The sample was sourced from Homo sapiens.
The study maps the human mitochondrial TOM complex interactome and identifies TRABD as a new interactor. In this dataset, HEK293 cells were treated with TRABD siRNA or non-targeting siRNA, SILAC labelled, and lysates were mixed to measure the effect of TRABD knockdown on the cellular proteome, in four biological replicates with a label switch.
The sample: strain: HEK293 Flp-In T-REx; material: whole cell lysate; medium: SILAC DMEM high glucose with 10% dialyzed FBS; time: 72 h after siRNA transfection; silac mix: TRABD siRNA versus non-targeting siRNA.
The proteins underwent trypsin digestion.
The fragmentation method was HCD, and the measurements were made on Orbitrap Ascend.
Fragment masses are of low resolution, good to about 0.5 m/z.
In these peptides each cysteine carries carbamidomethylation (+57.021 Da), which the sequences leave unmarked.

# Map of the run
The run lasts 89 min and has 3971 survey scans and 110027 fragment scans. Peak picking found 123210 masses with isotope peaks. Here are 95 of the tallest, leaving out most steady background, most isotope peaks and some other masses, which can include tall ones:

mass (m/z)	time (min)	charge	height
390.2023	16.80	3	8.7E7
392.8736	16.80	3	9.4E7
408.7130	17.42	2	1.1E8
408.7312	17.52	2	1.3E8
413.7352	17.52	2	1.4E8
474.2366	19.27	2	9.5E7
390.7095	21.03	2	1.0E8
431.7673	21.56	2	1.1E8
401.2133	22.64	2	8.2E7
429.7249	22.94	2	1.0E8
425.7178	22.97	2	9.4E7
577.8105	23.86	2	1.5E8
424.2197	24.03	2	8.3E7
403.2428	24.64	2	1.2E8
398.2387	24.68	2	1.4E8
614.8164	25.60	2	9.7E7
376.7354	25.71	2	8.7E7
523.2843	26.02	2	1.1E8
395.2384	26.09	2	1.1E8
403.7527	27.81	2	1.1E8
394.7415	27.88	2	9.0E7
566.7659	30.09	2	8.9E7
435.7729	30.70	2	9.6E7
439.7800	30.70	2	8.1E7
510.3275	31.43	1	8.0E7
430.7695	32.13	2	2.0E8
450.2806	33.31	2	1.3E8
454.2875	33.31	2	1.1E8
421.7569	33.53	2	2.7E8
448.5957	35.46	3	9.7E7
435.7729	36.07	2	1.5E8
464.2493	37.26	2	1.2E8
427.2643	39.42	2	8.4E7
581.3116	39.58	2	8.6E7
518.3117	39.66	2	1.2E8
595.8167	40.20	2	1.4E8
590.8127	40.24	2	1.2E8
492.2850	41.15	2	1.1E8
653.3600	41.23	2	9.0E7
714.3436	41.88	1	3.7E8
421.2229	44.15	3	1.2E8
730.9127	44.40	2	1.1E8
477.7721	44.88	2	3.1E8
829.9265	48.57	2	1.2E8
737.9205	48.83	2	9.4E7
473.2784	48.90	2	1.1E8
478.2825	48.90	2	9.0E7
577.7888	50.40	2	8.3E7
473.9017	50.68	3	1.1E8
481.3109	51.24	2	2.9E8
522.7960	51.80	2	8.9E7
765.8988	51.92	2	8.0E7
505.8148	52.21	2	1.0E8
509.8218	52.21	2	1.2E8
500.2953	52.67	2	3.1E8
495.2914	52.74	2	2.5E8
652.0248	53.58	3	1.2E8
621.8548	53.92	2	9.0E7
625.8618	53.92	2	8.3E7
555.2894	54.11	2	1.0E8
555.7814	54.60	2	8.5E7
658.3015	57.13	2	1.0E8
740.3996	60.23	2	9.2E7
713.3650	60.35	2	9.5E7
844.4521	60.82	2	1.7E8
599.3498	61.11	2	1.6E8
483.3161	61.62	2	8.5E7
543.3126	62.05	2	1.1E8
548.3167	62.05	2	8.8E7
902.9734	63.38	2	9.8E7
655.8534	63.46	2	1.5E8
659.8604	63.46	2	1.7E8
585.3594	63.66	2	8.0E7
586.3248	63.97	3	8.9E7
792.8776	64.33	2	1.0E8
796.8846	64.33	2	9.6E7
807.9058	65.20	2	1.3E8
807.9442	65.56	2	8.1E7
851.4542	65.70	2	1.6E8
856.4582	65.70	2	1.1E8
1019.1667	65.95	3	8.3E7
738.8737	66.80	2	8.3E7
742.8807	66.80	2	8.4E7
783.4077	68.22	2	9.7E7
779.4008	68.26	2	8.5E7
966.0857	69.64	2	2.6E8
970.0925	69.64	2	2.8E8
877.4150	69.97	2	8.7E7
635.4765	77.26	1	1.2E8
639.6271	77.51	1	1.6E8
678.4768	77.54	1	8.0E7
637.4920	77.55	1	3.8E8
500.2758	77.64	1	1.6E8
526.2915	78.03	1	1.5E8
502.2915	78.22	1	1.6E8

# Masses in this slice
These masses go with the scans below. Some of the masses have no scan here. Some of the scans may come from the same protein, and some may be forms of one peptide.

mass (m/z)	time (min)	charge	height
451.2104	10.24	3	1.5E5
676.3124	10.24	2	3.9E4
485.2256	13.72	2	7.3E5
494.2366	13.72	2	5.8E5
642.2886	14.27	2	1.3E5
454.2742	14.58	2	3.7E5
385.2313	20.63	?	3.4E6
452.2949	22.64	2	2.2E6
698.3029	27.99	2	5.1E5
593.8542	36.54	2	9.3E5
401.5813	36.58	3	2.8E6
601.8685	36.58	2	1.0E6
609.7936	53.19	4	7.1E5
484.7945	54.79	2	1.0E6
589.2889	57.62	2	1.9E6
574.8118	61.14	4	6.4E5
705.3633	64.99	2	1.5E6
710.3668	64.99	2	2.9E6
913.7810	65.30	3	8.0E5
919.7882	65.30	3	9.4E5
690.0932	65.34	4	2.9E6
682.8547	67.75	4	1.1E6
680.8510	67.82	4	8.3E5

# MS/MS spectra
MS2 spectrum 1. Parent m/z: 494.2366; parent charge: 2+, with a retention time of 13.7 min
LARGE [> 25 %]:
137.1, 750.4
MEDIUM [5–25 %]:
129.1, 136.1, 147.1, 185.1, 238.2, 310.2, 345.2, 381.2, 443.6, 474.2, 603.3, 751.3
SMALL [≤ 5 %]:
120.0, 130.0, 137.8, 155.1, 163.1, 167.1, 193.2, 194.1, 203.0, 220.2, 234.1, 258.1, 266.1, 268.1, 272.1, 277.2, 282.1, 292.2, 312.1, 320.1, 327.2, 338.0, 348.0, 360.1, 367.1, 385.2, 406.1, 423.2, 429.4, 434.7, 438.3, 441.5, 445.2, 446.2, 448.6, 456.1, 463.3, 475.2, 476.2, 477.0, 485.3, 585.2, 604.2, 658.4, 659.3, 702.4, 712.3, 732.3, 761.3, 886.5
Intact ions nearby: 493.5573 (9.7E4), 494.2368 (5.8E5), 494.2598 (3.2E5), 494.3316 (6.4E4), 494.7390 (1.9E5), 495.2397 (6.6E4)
Peptide call: TK(+8.01)FEECR(+10.01), 0.99
Peak annotations:
mz,ion
120.0,immonium F
167.1,y(1)-H2O
185.1,y(1)
220.2,b(2)-H2O
238.2,b(2)
327.2,y(2)-H2O
345.2,y(2)
385.2,b(3)
434.7,y(6)-H2O++
443.6,y(6)++
474.2,y(3)
475.2,y(3) 13C
485.3,parent-H2O++
603.3,y(4)
604.2,y(4) 13C
732.3,y(5)-H2O
750.4,y(5)
751.3,y(5) 13C

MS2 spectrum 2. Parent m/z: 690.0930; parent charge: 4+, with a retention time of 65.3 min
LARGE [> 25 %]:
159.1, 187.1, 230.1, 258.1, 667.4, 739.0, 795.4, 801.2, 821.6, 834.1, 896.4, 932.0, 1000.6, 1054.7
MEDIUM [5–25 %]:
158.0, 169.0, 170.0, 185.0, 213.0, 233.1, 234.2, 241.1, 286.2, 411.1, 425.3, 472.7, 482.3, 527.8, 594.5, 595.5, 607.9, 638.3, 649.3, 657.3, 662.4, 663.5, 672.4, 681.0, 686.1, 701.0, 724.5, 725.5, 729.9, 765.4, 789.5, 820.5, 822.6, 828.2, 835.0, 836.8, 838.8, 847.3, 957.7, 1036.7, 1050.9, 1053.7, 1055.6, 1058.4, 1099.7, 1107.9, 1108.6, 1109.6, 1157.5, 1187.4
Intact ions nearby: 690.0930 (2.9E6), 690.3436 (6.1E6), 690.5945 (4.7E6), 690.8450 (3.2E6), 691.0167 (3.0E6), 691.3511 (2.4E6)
Peptide call: AWVWNTHADFADECPK(+8.01)PELLAIR(+10.01), 0.99
Peak annotations:
mz,ion
159.1,immonium W
185.0,y(1)
230.1,a(2)
258.1,b(2)
482.3,y(4)
527.8,y(9)++
607.9,y(10)++
657.3,b(5)
663.5,y(11)-H2O++
667.4,y(17)+++
672.4,y(11)++
724.5,y(6)
729.9,y(12)++
739.0,y(19)+++
765.4,y(13)++
801.2,y(20)+++
821.6,y(7)
822.6,y(7) 13C
834.1,y(21)+++
838.8,y(14)++
896.4,y(15)++ or y(22)+++
932.0,y(16)++
957.7,y(8)
1000.6,y(17)++
1036.7,y(9)-H2O
1050.9,y(18)++
1054.7,y(9)
1055.6,y(9) 13C
1107.9,y(19)++

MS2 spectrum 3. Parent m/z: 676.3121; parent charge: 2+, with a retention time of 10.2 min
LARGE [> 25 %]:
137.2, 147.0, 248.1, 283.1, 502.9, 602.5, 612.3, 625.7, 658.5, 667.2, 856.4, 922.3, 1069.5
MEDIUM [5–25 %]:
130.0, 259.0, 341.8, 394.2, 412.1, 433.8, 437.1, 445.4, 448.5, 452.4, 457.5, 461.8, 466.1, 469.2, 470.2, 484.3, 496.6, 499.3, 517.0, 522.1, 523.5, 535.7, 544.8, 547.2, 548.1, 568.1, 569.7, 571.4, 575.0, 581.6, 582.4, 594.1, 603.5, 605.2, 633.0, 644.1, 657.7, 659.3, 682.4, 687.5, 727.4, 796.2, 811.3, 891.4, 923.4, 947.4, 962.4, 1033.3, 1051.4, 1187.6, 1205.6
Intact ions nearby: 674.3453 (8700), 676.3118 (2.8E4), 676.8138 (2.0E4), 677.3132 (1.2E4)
Peptide call: EETK(+8.01)EDAEEK(+8.01)Q, 0.99
Peak annotations:
mz,ion
130.0,y(1)-NH3
147.0,y(1)
259.0,b(2)
283.1,y(2)
394.2,y(3)-H2O
412.1,y(3)
547.2,y(9)++
612.3,y(5)
667.2,parent-H2O++
727.4,y(6)
811.3,b(7)
856.4,y(7)
922.3,b(8)-H2O
923.4,b(8)-H2O 13C
1051.4,b(9)-H2O
1069.5,b(9)
1187.6,b(10)-H2O
1205.6,b(10)

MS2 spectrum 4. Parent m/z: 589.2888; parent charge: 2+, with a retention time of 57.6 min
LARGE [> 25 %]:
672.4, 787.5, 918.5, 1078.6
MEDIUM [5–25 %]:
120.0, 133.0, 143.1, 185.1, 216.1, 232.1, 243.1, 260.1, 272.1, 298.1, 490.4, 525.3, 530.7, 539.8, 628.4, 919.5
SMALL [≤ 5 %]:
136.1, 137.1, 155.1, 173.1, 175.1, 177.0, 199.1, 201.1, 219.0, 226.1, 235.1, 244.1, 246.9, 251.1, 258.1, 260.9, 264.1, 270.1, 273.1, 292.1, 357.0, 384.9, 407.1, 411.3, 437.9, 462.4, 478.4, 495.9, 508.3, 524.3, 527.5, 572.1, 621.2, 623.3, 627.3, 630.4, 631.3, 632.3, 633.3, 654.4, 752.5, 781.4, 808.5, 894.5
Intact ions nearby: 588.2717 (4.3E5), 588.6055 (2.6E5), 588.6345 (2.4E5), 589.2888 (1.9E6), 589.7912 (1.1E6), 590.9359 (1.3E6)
Peptide call: VCMDFNIIR(+10.01), 0.99
Peak annotations:
mz,ion
120.0,immonium F
185.1,y(1)
232.1,a(2)
243.1,b(2)-NH3
260.1,b(2)
298.1,y(2)
411.3,y(3)
508.3,y(4)-NH3
525.3,y(4)
530.7,y(8)-H2O++
539.8,y(8)++
654.4,y(5)-H2O
672.4,y(5)
787.5,y(6)
918.5,y(7)
919.5,y(7) 13C
1078.6,y(8)

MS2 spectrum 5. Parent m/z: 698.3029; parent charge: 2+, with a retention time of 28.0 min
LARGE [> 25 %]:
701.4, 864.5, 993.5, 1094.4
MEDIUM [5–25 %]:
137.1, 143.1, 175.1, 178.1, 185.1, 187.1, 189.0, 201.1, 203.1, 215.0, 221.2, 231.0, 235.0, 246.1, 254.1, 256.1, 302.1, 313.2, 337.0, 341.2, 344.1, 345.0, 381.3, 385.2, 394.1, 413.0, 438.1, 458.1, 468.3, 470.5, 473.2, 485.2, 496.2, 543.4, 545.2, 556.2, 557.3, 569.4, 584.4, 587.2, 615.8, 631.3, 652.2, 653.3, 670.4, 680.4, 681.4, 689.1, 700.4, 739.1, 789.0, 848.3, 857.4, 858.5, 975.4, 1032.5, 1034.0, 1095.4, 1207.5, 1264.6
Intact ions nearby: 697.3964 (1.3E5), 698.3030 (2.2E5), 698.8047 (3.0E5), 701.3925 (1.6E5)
Peptide call: MGITEYNNQCR(+10.01), 0.99
Peak annotations:
mz,ion
185.1,y(1)
189.0,b(2)
302.1,b(3)
345.0,y(2)
385.2,b(4)-H2O
473.2,y(3)
569.4,y(4)-H2O
587.2,y(4)
689.1,parent-H2O++
701.4,y(5)
864.5,y(6)
975.4,y(7)-H2O
993.5,y(7)
1094.4,y(8)
1095.4,y(8) 13C
1207.5,y(9)
1264.6,y(10)

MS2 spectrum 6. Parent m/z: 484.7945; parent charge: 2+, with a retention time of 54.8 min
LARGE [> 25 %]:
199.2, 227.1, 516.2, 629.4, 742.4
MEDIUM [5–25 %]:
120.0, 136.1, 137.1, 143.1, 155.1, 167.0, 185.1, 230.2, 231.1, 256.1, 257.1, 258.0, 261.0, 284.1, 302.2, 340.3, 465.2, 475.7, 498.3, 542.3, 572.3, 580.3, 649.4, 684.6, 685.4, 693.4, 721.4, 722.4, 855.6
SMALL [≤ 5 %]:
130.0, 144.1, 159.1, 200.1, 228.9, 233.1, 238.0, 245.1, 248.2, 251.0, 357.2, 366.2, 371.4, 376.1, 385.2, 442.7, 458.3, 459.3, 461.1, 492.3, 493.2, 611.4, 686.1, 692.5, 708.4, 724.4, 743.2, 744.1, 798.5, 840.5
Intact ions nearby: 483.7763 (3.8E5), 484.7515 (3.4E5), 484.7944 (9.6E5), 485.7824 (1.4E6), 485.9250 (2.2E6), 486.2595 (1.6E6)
Peptide call: LLILMEAR(+10.01), 0.99
Peak annotations:
mz,ion
185.1,y(1)
199.2,a(2)
227.1,b(2)
256.1,y(2)
340.3,b(3)
385.2,y(3)
475.7,parent-H2O++
498.3,y(4)-H2O
516.2,y(4)
611.4,y(5)-H2O
629.4,y(5)
685.4,a(6)
724.4,y(6)-H2O
742.4,y(6)
855.6,y(7)

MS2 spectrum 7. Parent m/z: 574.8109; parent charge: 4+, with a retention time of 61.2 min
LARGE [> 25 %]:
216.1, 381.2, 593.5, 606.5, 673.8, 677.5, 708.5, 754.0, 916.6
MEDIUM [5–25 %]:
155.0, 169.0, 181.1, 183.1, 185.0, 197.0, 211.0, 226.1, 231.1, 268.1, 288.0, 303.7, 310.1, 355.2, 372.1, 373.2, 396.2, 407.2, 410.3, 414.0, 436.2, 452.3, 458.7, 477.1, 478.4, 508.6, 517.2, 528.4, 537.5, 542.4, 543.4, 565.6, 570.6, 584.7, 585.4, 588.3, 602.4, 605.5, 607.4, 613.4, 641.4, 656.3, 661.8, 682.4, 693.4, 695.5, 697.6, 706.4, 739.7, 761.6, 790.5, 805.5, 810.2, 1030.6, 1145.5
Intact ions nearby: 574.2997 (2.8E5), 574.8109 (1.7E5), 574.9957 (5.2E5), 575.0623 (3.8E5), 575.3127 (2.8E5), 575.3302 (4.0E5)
Peptide call: EFHQAGK(+8.01)PIGLCCIAPVLAAK(+8.01), 0.99
Peak annotations:
mz,ion
155.0,y(1)
226.1,y(2)
410.3,y(4)
414.0,b(3)
452.3,b(8)++
537.5,b(10)++
542.4,b(4)
570.6,parent-H2O++++
588.3,y(6)-H2O
593.5,b(11)++
606.5,y(6)
607.4,y(6) 13C
613.4,b(5)
673.8,b(12)++
677.5,y(7)
697.6,y(13)++
754.0,b(13)++
790.5,y(8)

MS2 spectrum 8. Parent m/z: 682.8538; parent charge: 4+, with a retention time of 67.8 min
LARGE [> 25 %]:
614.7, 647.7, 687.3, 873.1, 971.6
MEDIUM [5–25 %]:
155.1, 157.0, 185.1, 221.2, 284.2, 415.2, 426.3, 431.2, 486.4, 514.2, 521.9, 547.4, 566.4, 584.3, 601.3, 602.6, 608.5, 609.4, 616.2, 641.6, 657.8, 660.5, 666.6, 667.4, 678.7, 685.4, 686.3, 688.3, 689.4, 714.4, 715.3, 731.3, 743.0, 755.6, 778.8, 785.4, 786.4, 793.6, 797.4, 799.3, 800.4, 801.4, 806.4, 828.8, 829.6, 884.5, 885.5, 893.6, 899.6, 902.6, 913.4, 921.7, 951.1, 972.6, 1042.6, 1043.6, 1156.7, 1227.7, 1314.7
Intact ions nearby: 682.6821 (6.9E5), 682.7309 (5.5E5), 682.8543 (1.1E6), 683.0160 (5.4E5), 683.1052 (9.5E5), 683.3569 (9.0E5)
Peptide call: FTFYDGPPFATGLPHYGHILAGTIK(+8.01), 0.99
Peak annotations:
mz,ion
155.1,y(1)
185.1,y(3)++
221.2,a(2)
426.3,y(4)
657.8,y(12)++
678.7,parent-H2O++++
714.4,y(13)++
731.3,b(6)
743.0,y(14)++
778.8,y(22)+++
793.6,y(15)++
800.4,a(7)
828.8,y(16)++
893.6,y(17)-H2O++
899.6,y(9)-H2O
902.6,y(17)++
951.1,y(18)++
1314.7,y(12)

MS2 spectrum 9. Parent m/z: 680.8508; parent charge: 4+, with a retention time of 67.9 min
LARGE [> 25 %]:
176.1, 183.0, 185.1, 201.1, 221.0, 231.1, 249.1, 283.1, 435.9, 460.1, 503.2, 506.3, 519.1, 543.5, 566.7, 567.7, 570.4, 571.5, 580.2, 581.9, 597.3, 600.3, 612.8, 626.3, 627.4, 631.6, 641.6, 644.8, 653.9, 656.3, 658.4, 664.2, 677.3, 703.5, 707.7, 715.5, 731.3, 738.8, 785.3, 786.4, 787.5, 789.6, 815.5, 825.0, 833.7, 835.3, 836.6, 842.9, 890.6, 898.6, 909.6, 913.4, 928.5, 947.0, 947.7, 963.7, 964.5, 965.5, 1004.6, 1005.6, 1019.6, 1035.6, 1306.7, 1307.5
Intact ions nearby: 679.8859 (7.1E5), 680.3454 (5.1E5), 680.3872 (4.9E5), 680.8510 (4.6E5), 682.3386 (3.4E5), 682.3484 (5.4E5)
Compared with scan 8, this peptide measures about 8.01 Da lighter. The peaks in common include that scan's b(6). Moved by the same mass, divided by the ion's charge: that scan's y(12) to 1306.7, y(12)++ to 653.9, y(14)++ to 738.8, y(15)++ to 789.6, y(17)++ to 898.6.
Peptide call: FTFYDGPPFATGLPHYGHILAGTIK, 0.90
Peak annotations:
mz,ion
221.0,a(2)
249.1,b(2)
653.9,y(12)++
656.3,b(5)-H2O
664.2,y(19)+++
707.7,b(13)++
715.5,y(7)
731.3,b(6)
738.8,y(14)++
789.6,y(15)++
898.6,y(17)++
909.6,y(9)
947.0,y(18)++
1306.7,y(12)
1307.5,y(12) 13C

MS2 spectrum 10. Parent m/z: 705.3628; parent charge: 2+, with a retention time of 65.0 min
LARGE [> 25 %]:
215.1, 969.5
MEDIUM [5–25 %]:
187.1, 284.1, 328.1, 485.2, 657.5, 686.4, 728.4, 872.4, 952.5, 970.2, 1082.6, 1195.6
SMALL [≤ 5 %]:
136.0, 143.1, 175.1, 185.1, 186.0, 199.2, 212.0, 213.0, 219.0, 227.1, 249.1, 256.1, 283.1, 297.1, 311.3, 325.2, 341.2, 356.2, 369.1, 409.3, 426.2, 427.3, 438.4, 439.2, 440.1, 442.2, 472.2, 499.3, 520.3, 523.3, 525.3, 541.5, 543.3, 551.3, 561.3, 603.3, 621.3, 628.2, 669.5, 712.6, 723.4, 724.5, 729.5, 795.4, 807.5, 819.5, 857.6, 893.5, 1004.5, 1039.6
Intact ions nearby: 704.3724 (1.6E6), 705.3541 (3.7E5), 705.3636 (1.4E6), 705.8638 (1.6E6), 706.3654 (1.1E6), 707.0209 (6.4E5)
Peptide call: DVLLPWYNAYR, 0.99
Peak annotations:
mz,ion
136.0,immonium Y
175.1,y(1)
187.1,a(2)
215.1,b(2)
328.1,b(3)
409.3,y(3)
485.2,y(7)++
520.3,b(5)-H2O
523.3,y(4)
686.4,y(5)
872.4,y(6)
952.5,y(7)-NH3
969.5,y(7)
1082.6,y(8)
1195.6,y(9)

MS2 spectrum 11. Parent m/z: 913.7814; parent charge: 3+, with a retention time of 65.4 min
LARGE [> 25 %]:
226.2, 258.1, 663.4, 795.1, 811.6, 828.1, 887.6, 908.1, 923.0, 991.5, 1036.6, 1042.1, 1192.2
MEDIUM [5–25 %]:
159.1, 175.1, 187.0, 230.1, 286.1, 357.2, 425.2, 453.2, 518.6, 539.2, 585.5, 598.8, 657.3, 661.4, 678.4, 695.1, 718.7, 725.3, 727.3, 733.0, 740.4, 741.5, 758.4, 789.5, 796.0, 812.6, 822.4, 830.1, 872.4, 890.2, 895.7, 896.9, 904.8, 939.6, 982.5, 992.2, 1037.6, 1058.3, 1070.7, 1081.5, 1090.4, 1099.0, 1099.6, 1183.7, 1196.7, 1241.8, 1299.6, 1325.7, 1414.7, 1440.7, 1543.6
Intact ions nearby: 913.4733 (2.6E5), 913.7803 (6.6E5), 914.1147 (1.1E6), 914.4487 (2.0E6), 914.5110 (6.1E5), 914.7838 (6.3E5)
Relative to scan 2, this peptide measures about 18.02 Da lighter. The peaks in common include scan 2's b(2) and b(5). Moved by the same mass, divided by the ion's charge: scan 2's y(8) to 939.6, y(9) to 1036.6, y(10)++ to 598.8, y(11)++ to 663.4, y(14)++ to 830.1.
Peptide call: AWVWNTHADFADECPKPELLAIR, 0.99
Peak annotations:
mz,ion
159.1,immonium W
175.1,y(1)
230.1,a(2)
258.1,b(2)
357.2,b(3)
585.5,y(5)
598.8,y(10)++
657.3,b(5)
661.4,y(17)+++
663.4,y(11)++
695.1,y(18)+++
740.4,b(6)-H2O
758.4,b(6)
811.6,y(7)
812.6,y(7) 13C
828.1,y(21)+++
830.1,y(14)++
887.6,y(15)++
890.2,y(22)+++
908.1,parent-H2O+++
923.0,y(16)++
939.6,y(8)
982.5,y(17)-H2O++
991.5,y(17)++
1036.6,y(9)
1037.6,y(9) 13C
1042.1,y(18)++
1081.5,b(9)
1099.0,y(19)++
1192.2,y(20)++
1196.7,y(10)
1241.8,y(21)++
1299.6,b(11)
1325.7,y(11)
1414.7,b(12)
1440.7,y(12)
1543.6,b(13)

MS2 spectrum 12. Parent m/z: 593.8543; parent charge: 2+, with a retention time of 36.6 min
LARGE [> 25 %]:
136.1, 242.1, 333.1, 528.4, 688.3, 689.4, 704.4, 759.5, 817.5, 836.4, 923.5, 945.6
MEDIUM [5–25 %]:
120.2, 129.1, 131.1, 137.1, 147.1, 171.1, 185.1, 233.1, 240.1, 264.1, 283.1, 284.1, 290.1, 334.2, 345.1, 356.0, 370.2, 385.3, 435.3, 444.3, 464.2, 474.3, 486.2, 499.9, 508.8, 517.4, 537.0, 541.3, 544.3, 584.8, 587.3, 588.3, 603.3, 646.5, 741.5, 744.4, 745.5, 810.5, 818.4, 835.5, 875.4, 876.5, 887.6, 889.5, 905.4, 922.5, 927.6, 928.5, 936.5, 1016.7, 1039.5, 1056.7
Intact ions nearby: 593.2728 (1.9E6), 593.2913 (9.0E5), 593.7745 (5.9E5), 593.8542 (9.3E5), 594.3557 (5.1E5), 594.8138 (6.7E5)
Peptide call: VAEKLEALSVK, 0.99
Peak annotations:
mz,ion
129.1,y(1)-H2O
147.1,y(1)
171.1,b(2)
333.1,y(3)
444.3,y(8)++
517.4,y(5)
541.3,b(5)
544.3,y(10)++
584.8,parent-H2O++
646.5,y(6)
741.5,b(7)
759.5,y(7)
836.4,b(8)-H2O
887.6,y(8)
923.5,b(9)-H2O
1016.7,y(9)

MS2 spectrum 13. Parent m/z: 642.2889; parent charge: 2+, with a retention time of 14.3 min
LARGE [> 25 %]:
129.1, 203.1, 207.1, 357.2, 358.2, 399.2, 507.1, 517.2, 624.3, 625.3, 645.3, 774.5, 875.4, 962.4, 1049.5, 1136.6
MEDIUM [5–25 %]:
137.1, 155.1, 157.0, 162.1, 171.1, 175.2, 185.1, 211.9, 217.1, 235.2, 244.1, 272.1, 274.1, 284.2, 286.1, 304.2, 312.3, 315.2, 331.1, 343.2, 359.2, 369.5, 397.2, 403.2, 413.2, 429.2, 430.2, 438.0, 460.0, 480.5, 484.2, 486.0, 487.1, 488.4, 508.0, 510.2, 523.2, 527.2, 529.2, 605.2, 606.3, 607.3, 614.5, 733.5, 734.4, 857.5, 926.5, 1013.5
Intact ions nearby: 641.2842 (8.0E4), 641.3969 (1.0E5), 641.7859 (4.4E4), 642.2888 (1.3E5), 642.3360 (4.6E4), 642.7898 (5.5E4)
Peptide call: FSSSTEQSSASR(+10.01), 0.99
Peak annotations:
mz,ion
185.1,y(1)
207.1,a(2)
217.1,b(2)-H2O
235.2,b(2)
272.1,y(2)
304.2,b(3)-H2O
343.2,y(3)
413.2,y(4)-NH3
430.2,y(4)
510.2,b(5)
517.2,y(5)
645.3,y(6)
774.5,y(7)
875.4,y(8)
962.4,y(9)
1049.5,y(10)
1136.6,y(11)

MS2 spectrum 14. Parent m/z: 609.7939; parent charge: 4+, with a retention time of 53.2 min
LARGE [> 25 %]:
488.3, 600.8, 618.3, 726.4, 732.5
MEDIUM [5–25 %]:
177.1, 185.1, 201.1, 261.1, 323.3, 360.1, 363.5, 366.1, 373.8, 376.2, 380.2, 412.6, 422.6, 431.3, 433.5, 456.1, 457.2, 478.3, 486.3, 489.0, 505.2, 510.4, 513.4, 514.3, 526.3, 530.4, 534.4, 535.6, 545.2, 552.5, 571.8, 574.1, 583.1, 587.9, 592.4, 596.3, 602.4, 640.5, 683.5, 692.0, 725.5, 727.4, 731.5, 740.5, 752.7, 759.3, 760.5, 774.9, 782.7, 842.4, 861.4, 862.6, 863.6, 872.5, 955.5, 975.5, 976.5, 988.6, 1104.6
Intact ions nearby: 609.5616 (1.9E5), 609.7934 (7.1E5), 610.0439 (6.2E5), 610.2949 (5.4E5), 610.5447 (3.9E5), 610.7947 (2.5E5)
Peptide call: ICANHYITPMMELK(+8.01)PNAGSDR(+10.01), 0.99
Peak annotations:
mz,ion
185.1,y(1)
380.2,b(6)++
488.3,y(9)++
592.4,b(10)-H2O++
596.3,b(5)
600.8,b(10)++
618.3,y(11)++
726.4,y(7)
727.4,y(7) 13C
731.5,b(12)++
732.5,y(13)++
759.3,b(6)
862.6,y(8)
863.6,y(8) 13C
872.5,b(7)
975.5,y(9)
1104.6,y(10)

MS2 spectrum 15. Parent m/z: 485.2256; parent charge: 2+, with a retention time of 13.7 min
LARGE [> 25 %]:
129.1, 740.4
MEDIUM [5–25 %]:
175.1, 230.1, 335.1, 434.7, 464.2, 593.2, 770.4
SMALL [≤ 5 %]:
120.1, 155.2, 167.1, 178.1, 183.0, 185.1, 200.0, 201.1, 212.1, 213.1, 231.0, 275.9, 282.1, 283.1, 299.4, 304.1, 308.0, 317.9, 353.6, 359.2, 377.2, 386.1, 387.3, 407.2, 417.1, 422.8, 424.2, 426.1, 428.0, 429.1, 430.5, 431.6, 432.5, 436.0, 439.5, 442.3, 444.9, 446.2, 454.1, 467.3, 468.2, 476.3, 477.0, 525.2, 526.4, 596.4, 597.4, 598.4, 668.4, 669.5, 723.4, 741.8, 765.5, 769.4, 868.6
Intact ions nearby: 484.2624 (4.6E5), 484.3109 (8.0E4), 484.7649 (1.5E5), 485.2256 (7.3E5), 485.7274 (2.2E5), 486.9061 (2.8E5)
Peptide call: TKFEECR, 0.99
Peak annotations:
mz,ion
175.1,y(1)
212.1,b(2)-H2O
230.1,b(2)
335.1,y(2)
359.2,b(3)-H2O
377.2,b(3)
434.7,y(6)++
446.2,y(3)-H2O
464.2,y(3)
476.3,parent-H2O++
593.2,y(4)
740.4,y(5)

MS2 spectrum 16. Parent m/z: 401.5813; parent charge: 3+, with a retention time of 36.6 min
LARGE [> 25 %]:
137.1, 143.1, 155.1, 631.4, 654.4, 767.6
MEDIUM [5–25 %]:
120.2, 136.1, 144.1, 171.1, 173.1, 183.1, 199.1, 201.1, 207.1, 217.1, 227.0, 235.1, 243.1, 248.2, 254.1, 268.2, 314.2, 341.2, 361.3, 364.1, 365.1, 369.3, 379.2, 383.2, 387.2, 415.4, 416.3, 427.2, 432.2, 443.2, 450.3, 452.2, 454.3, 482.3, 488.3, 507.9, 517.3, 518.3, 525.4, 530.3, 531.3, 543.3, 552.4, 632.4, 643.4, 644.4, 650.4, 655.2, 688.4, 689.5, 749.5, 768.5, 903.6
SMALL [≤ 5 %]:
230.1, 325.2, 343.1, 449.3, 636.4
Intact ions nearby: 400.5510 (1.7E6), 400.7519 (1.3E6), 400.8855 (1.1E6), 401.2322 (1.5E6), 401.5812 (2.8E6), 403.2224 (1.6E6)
Relative to scan 12, this peptide measures about 16.03 Da heavier. Shared peaks include that scan's b(2). Shifted by that mass, divided by the ion's charge: scan 12's y(8) to 903.6, y(8)++ to 452.2, y(10)++ to 552.4.
Peptide call: VAEK(+8.01)LEALSVK(+8.01), 0.99
Peak annotations:
mz,ion
137.1,y(1)-H2O
143.1,a(2)
155.1,y(1)
171.1,b(2)
254.1,y(2)
341.2,y(3)
452.2,y(8)++
454.3,y(4)
507.9,y(9)-H2O++
525.4,y(5)
552.4,y(10)++
636.4,y(6)-H2O
654.4,y(6)
655.2,y(6) 13C
749.5,b(7)
767.6,y(7)
768.5,y(7) 13C
903.6,y(8)

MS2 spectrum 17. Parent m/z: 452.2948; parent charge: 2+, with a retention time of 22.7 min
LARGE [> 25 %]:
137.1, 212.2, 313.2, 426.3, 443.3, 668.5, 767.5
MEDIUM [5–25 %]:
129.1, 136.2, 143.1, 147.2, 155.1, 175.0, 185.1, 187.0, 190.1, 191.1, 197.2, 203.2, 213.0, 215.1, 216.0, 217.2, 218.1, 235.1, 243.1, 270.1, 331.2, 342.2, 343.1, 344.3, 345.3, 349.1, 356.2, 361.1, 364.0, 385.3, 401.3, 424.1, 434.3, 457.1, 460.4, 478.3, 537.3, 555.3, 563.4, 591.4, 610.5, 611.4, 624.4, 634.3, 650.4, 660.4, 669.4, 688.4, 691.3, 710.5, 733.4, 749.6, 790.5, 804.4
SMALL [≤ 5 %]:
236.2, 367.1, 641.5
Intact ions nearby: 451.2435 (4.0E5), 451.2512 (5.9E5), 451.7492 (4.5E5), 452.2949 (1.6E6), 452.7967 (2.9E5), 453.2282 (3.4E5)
Peptide call: K(+8.01)VLELTGK(+8.01), 0.99
Peak annotations:
mz,ion
137.1,y(1)-H2O
155.1,y(1)
212.2,y(2)
218.1,b(2)-H2O
313.2,y(3)
331.2,b(3)-H2O
426.3,y(4)
443.3,parent-H2O++
460.4,b(4)-H2O
478.3,b(4)
537.3,y(5)-H2O
555.3,y(5)
591.4,b(5)
650.4,y(6)-H2O
668.5,y(6)
669.4,y(6) 13C
767.5,y(7)

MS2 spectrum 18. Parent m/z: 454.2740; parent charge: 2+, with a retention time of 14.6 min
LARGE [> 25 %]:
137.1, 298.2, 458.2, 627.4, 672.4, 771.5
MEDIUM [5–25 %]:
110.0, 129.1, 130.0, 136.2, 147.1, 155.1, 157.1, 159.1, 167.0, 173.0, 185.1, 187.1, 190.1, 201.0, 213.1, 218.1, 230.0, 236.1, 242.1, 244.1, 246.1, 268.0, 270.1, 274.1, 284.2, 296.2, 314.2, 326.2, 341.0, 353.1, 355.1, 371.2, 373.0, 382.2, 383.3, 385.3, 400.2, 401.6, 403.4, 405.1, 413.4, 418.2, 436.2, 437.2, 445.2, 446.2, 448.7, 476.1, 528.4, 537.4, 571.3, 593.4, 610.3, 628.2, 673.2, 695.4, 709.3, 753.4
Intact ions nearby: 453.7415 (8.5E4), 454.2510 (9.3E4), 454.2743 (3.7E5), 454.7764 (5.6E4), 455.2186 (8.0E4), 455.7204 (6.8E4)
Peptide call: K(+8.01)VTLSTDK(+8.01), 0.99
Peak annotations:
mz,ion
137.1,y(1)-H2O
155.1,y(1)
218.1,b(2)-H2O
236.1,b(2)
270.1,y(2)
353.1,y(3)-H2O
371.2,y(3)
445.2,parent-H2O++
458.2,y(4)
537.4,b(5)
571.3,y(5)
610.3,a(6)
672.4,y(6)
673.2,y(6) 13C
753.4,b(7)
771.5,y(7)

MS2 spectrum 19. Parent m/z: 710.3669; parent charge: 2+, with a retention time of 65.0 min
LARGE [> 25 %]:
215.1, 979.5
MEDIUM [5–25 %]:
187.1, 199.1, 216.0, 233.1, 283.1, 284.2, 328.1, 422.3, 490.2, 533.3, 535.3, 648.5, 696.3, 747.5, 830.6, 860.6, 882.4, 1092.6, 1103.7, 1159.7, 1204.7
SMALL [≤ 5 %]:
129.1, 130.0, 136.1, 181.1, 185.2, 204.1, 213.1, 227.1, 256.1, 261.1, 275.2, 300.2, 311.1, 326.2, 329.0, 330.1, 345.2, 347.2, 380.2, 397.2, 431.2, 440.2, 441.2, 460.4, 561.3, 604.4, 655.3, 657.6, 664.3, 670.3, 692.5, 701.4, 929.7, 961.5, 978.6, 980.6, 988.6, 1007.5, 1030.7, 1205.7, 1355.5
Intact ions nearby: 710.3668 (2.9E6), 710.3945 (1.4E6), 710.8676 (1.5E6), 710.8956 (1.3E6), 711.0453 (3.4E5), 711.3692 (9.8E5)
Relative to scan 10, the neutral mass is about 10.01 Da heavier. Recurring here: that scan's b(2) and b(3). Moved by the same mass: scan 10's y(1) to 185.2, y(4) to 533.3, y(5) to 696.3, y(6) to 882.4, y(7) to 979.5.
Peptide call: DVLLPWYNAYR(+10.01), 0.99
Peak annotations:
mz,ion
136.1,immonium Y
185.2,y(1)
187.1,a(2)
215.1,b(2)
300.2,a(3)
328.1,b(3)
330.1,y(2)-H2O
490.2,y(7)++
533.3,y(4)
696.3,y(5)
701.4,parent-H2O++
882.4,y(6)
961.5,y(7)-H2O
979.5,y(7)
980.6,y(7) 13C
1092.6,y(8)

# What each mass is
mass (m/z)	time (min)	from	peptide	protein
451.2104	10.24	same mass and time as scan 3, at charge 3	EETK(+8.01)EDAEEK(+8.01)Q	RANBP1
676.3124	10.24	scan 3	EETK(+8.01)EDAEEK(+8.01)Q	RANBP1
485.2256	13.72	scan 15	TKFEECR	RANBP1
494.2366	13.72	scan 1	TK(+8.01)FEECR(+10.01)	RANBP1
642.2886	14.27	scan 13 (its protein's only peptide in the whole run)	FSSSTEQSSASR(+10.01)	DVL3 (or a close relative) (rests on one peptide)
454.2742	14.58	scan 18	K(+8.01)VTLSTDK(+8.01)	IARS1
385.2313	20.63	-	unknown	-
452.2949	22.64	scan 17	K(+8.01)VLELTGK(+8.01)	GATD3
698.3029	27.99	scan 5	MGITEYNNQCR(+10.01)	IARS1
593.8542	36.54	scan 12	VAEKLEALSVK	RANBP1
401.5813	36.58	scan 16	VAEK(+8.01)LEALSVK(+8.01)	RANBP1
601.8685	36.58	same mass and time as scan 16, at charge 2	VAEK(+8.01)LEALSVK(+8.01)	RANBP1
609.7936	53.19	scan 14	ICANHYITPMMELK(+8.01)PNAGSDR(+10.01)	RANBP1
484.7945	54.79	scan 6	LLILMEAR(+10.01)	IARS1
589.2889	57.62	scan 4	VCMDFNIIR(+10.01)	IARS1
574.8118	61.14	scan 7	EFHQAGK(+8.01)PIGLCCIAPVLAAK(+8.01)	GATD3
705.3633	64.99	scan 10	DVLLPWYNAYR	IARS1
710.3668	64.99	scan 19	DVLLPWYNAYR(+10.01)	IARS1
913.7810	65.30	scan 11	AWVWNTHADFADECPKPELLAIR	RANBP1
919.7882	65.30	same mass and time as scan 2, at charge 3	AWVWNTHADFADECPK(+8.01)PELLAIR(+10.01)	RANBP1
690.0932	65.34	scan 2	AWVWNTHADFADECPK(+8.01)PELLAIR(+10.01)	RANBP1
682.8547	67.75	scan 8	FTFYDGPPFATGLPHYGHILAGTIK(+8.01)	IARS1
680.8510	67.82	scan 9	FTFYDGPPFATGLPHYGHILAGTIK	IARS1

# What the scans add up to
- Scans 1, 2, 3, 11, 12, 14, 15 and 16: 5 peptides of Ran-specific GTPase-activating protein (RANBP1, P43487). These scans cover residues 98-141, 153-159 and 180-201 of its 201 residues.
- Scans 4, 5, 6, 8, 9, 10, 18 and 19: 6 peptides of Isoleucine--tRNA ligase, cytoplasmic (IARS1, P41252). These scans cover residues 41-65, 111-121, 255-262, 335-343, 651-661 and 878-885 of its 1262 residues.
- Scans 7 and 17: 2 peptides of Glutamine amidotransferase-like class 1 domain-containing protein 3, mitochondrial (GATD3, P0DPI2). These scans cover residues 165-185 and 261-268 of its 268 residues.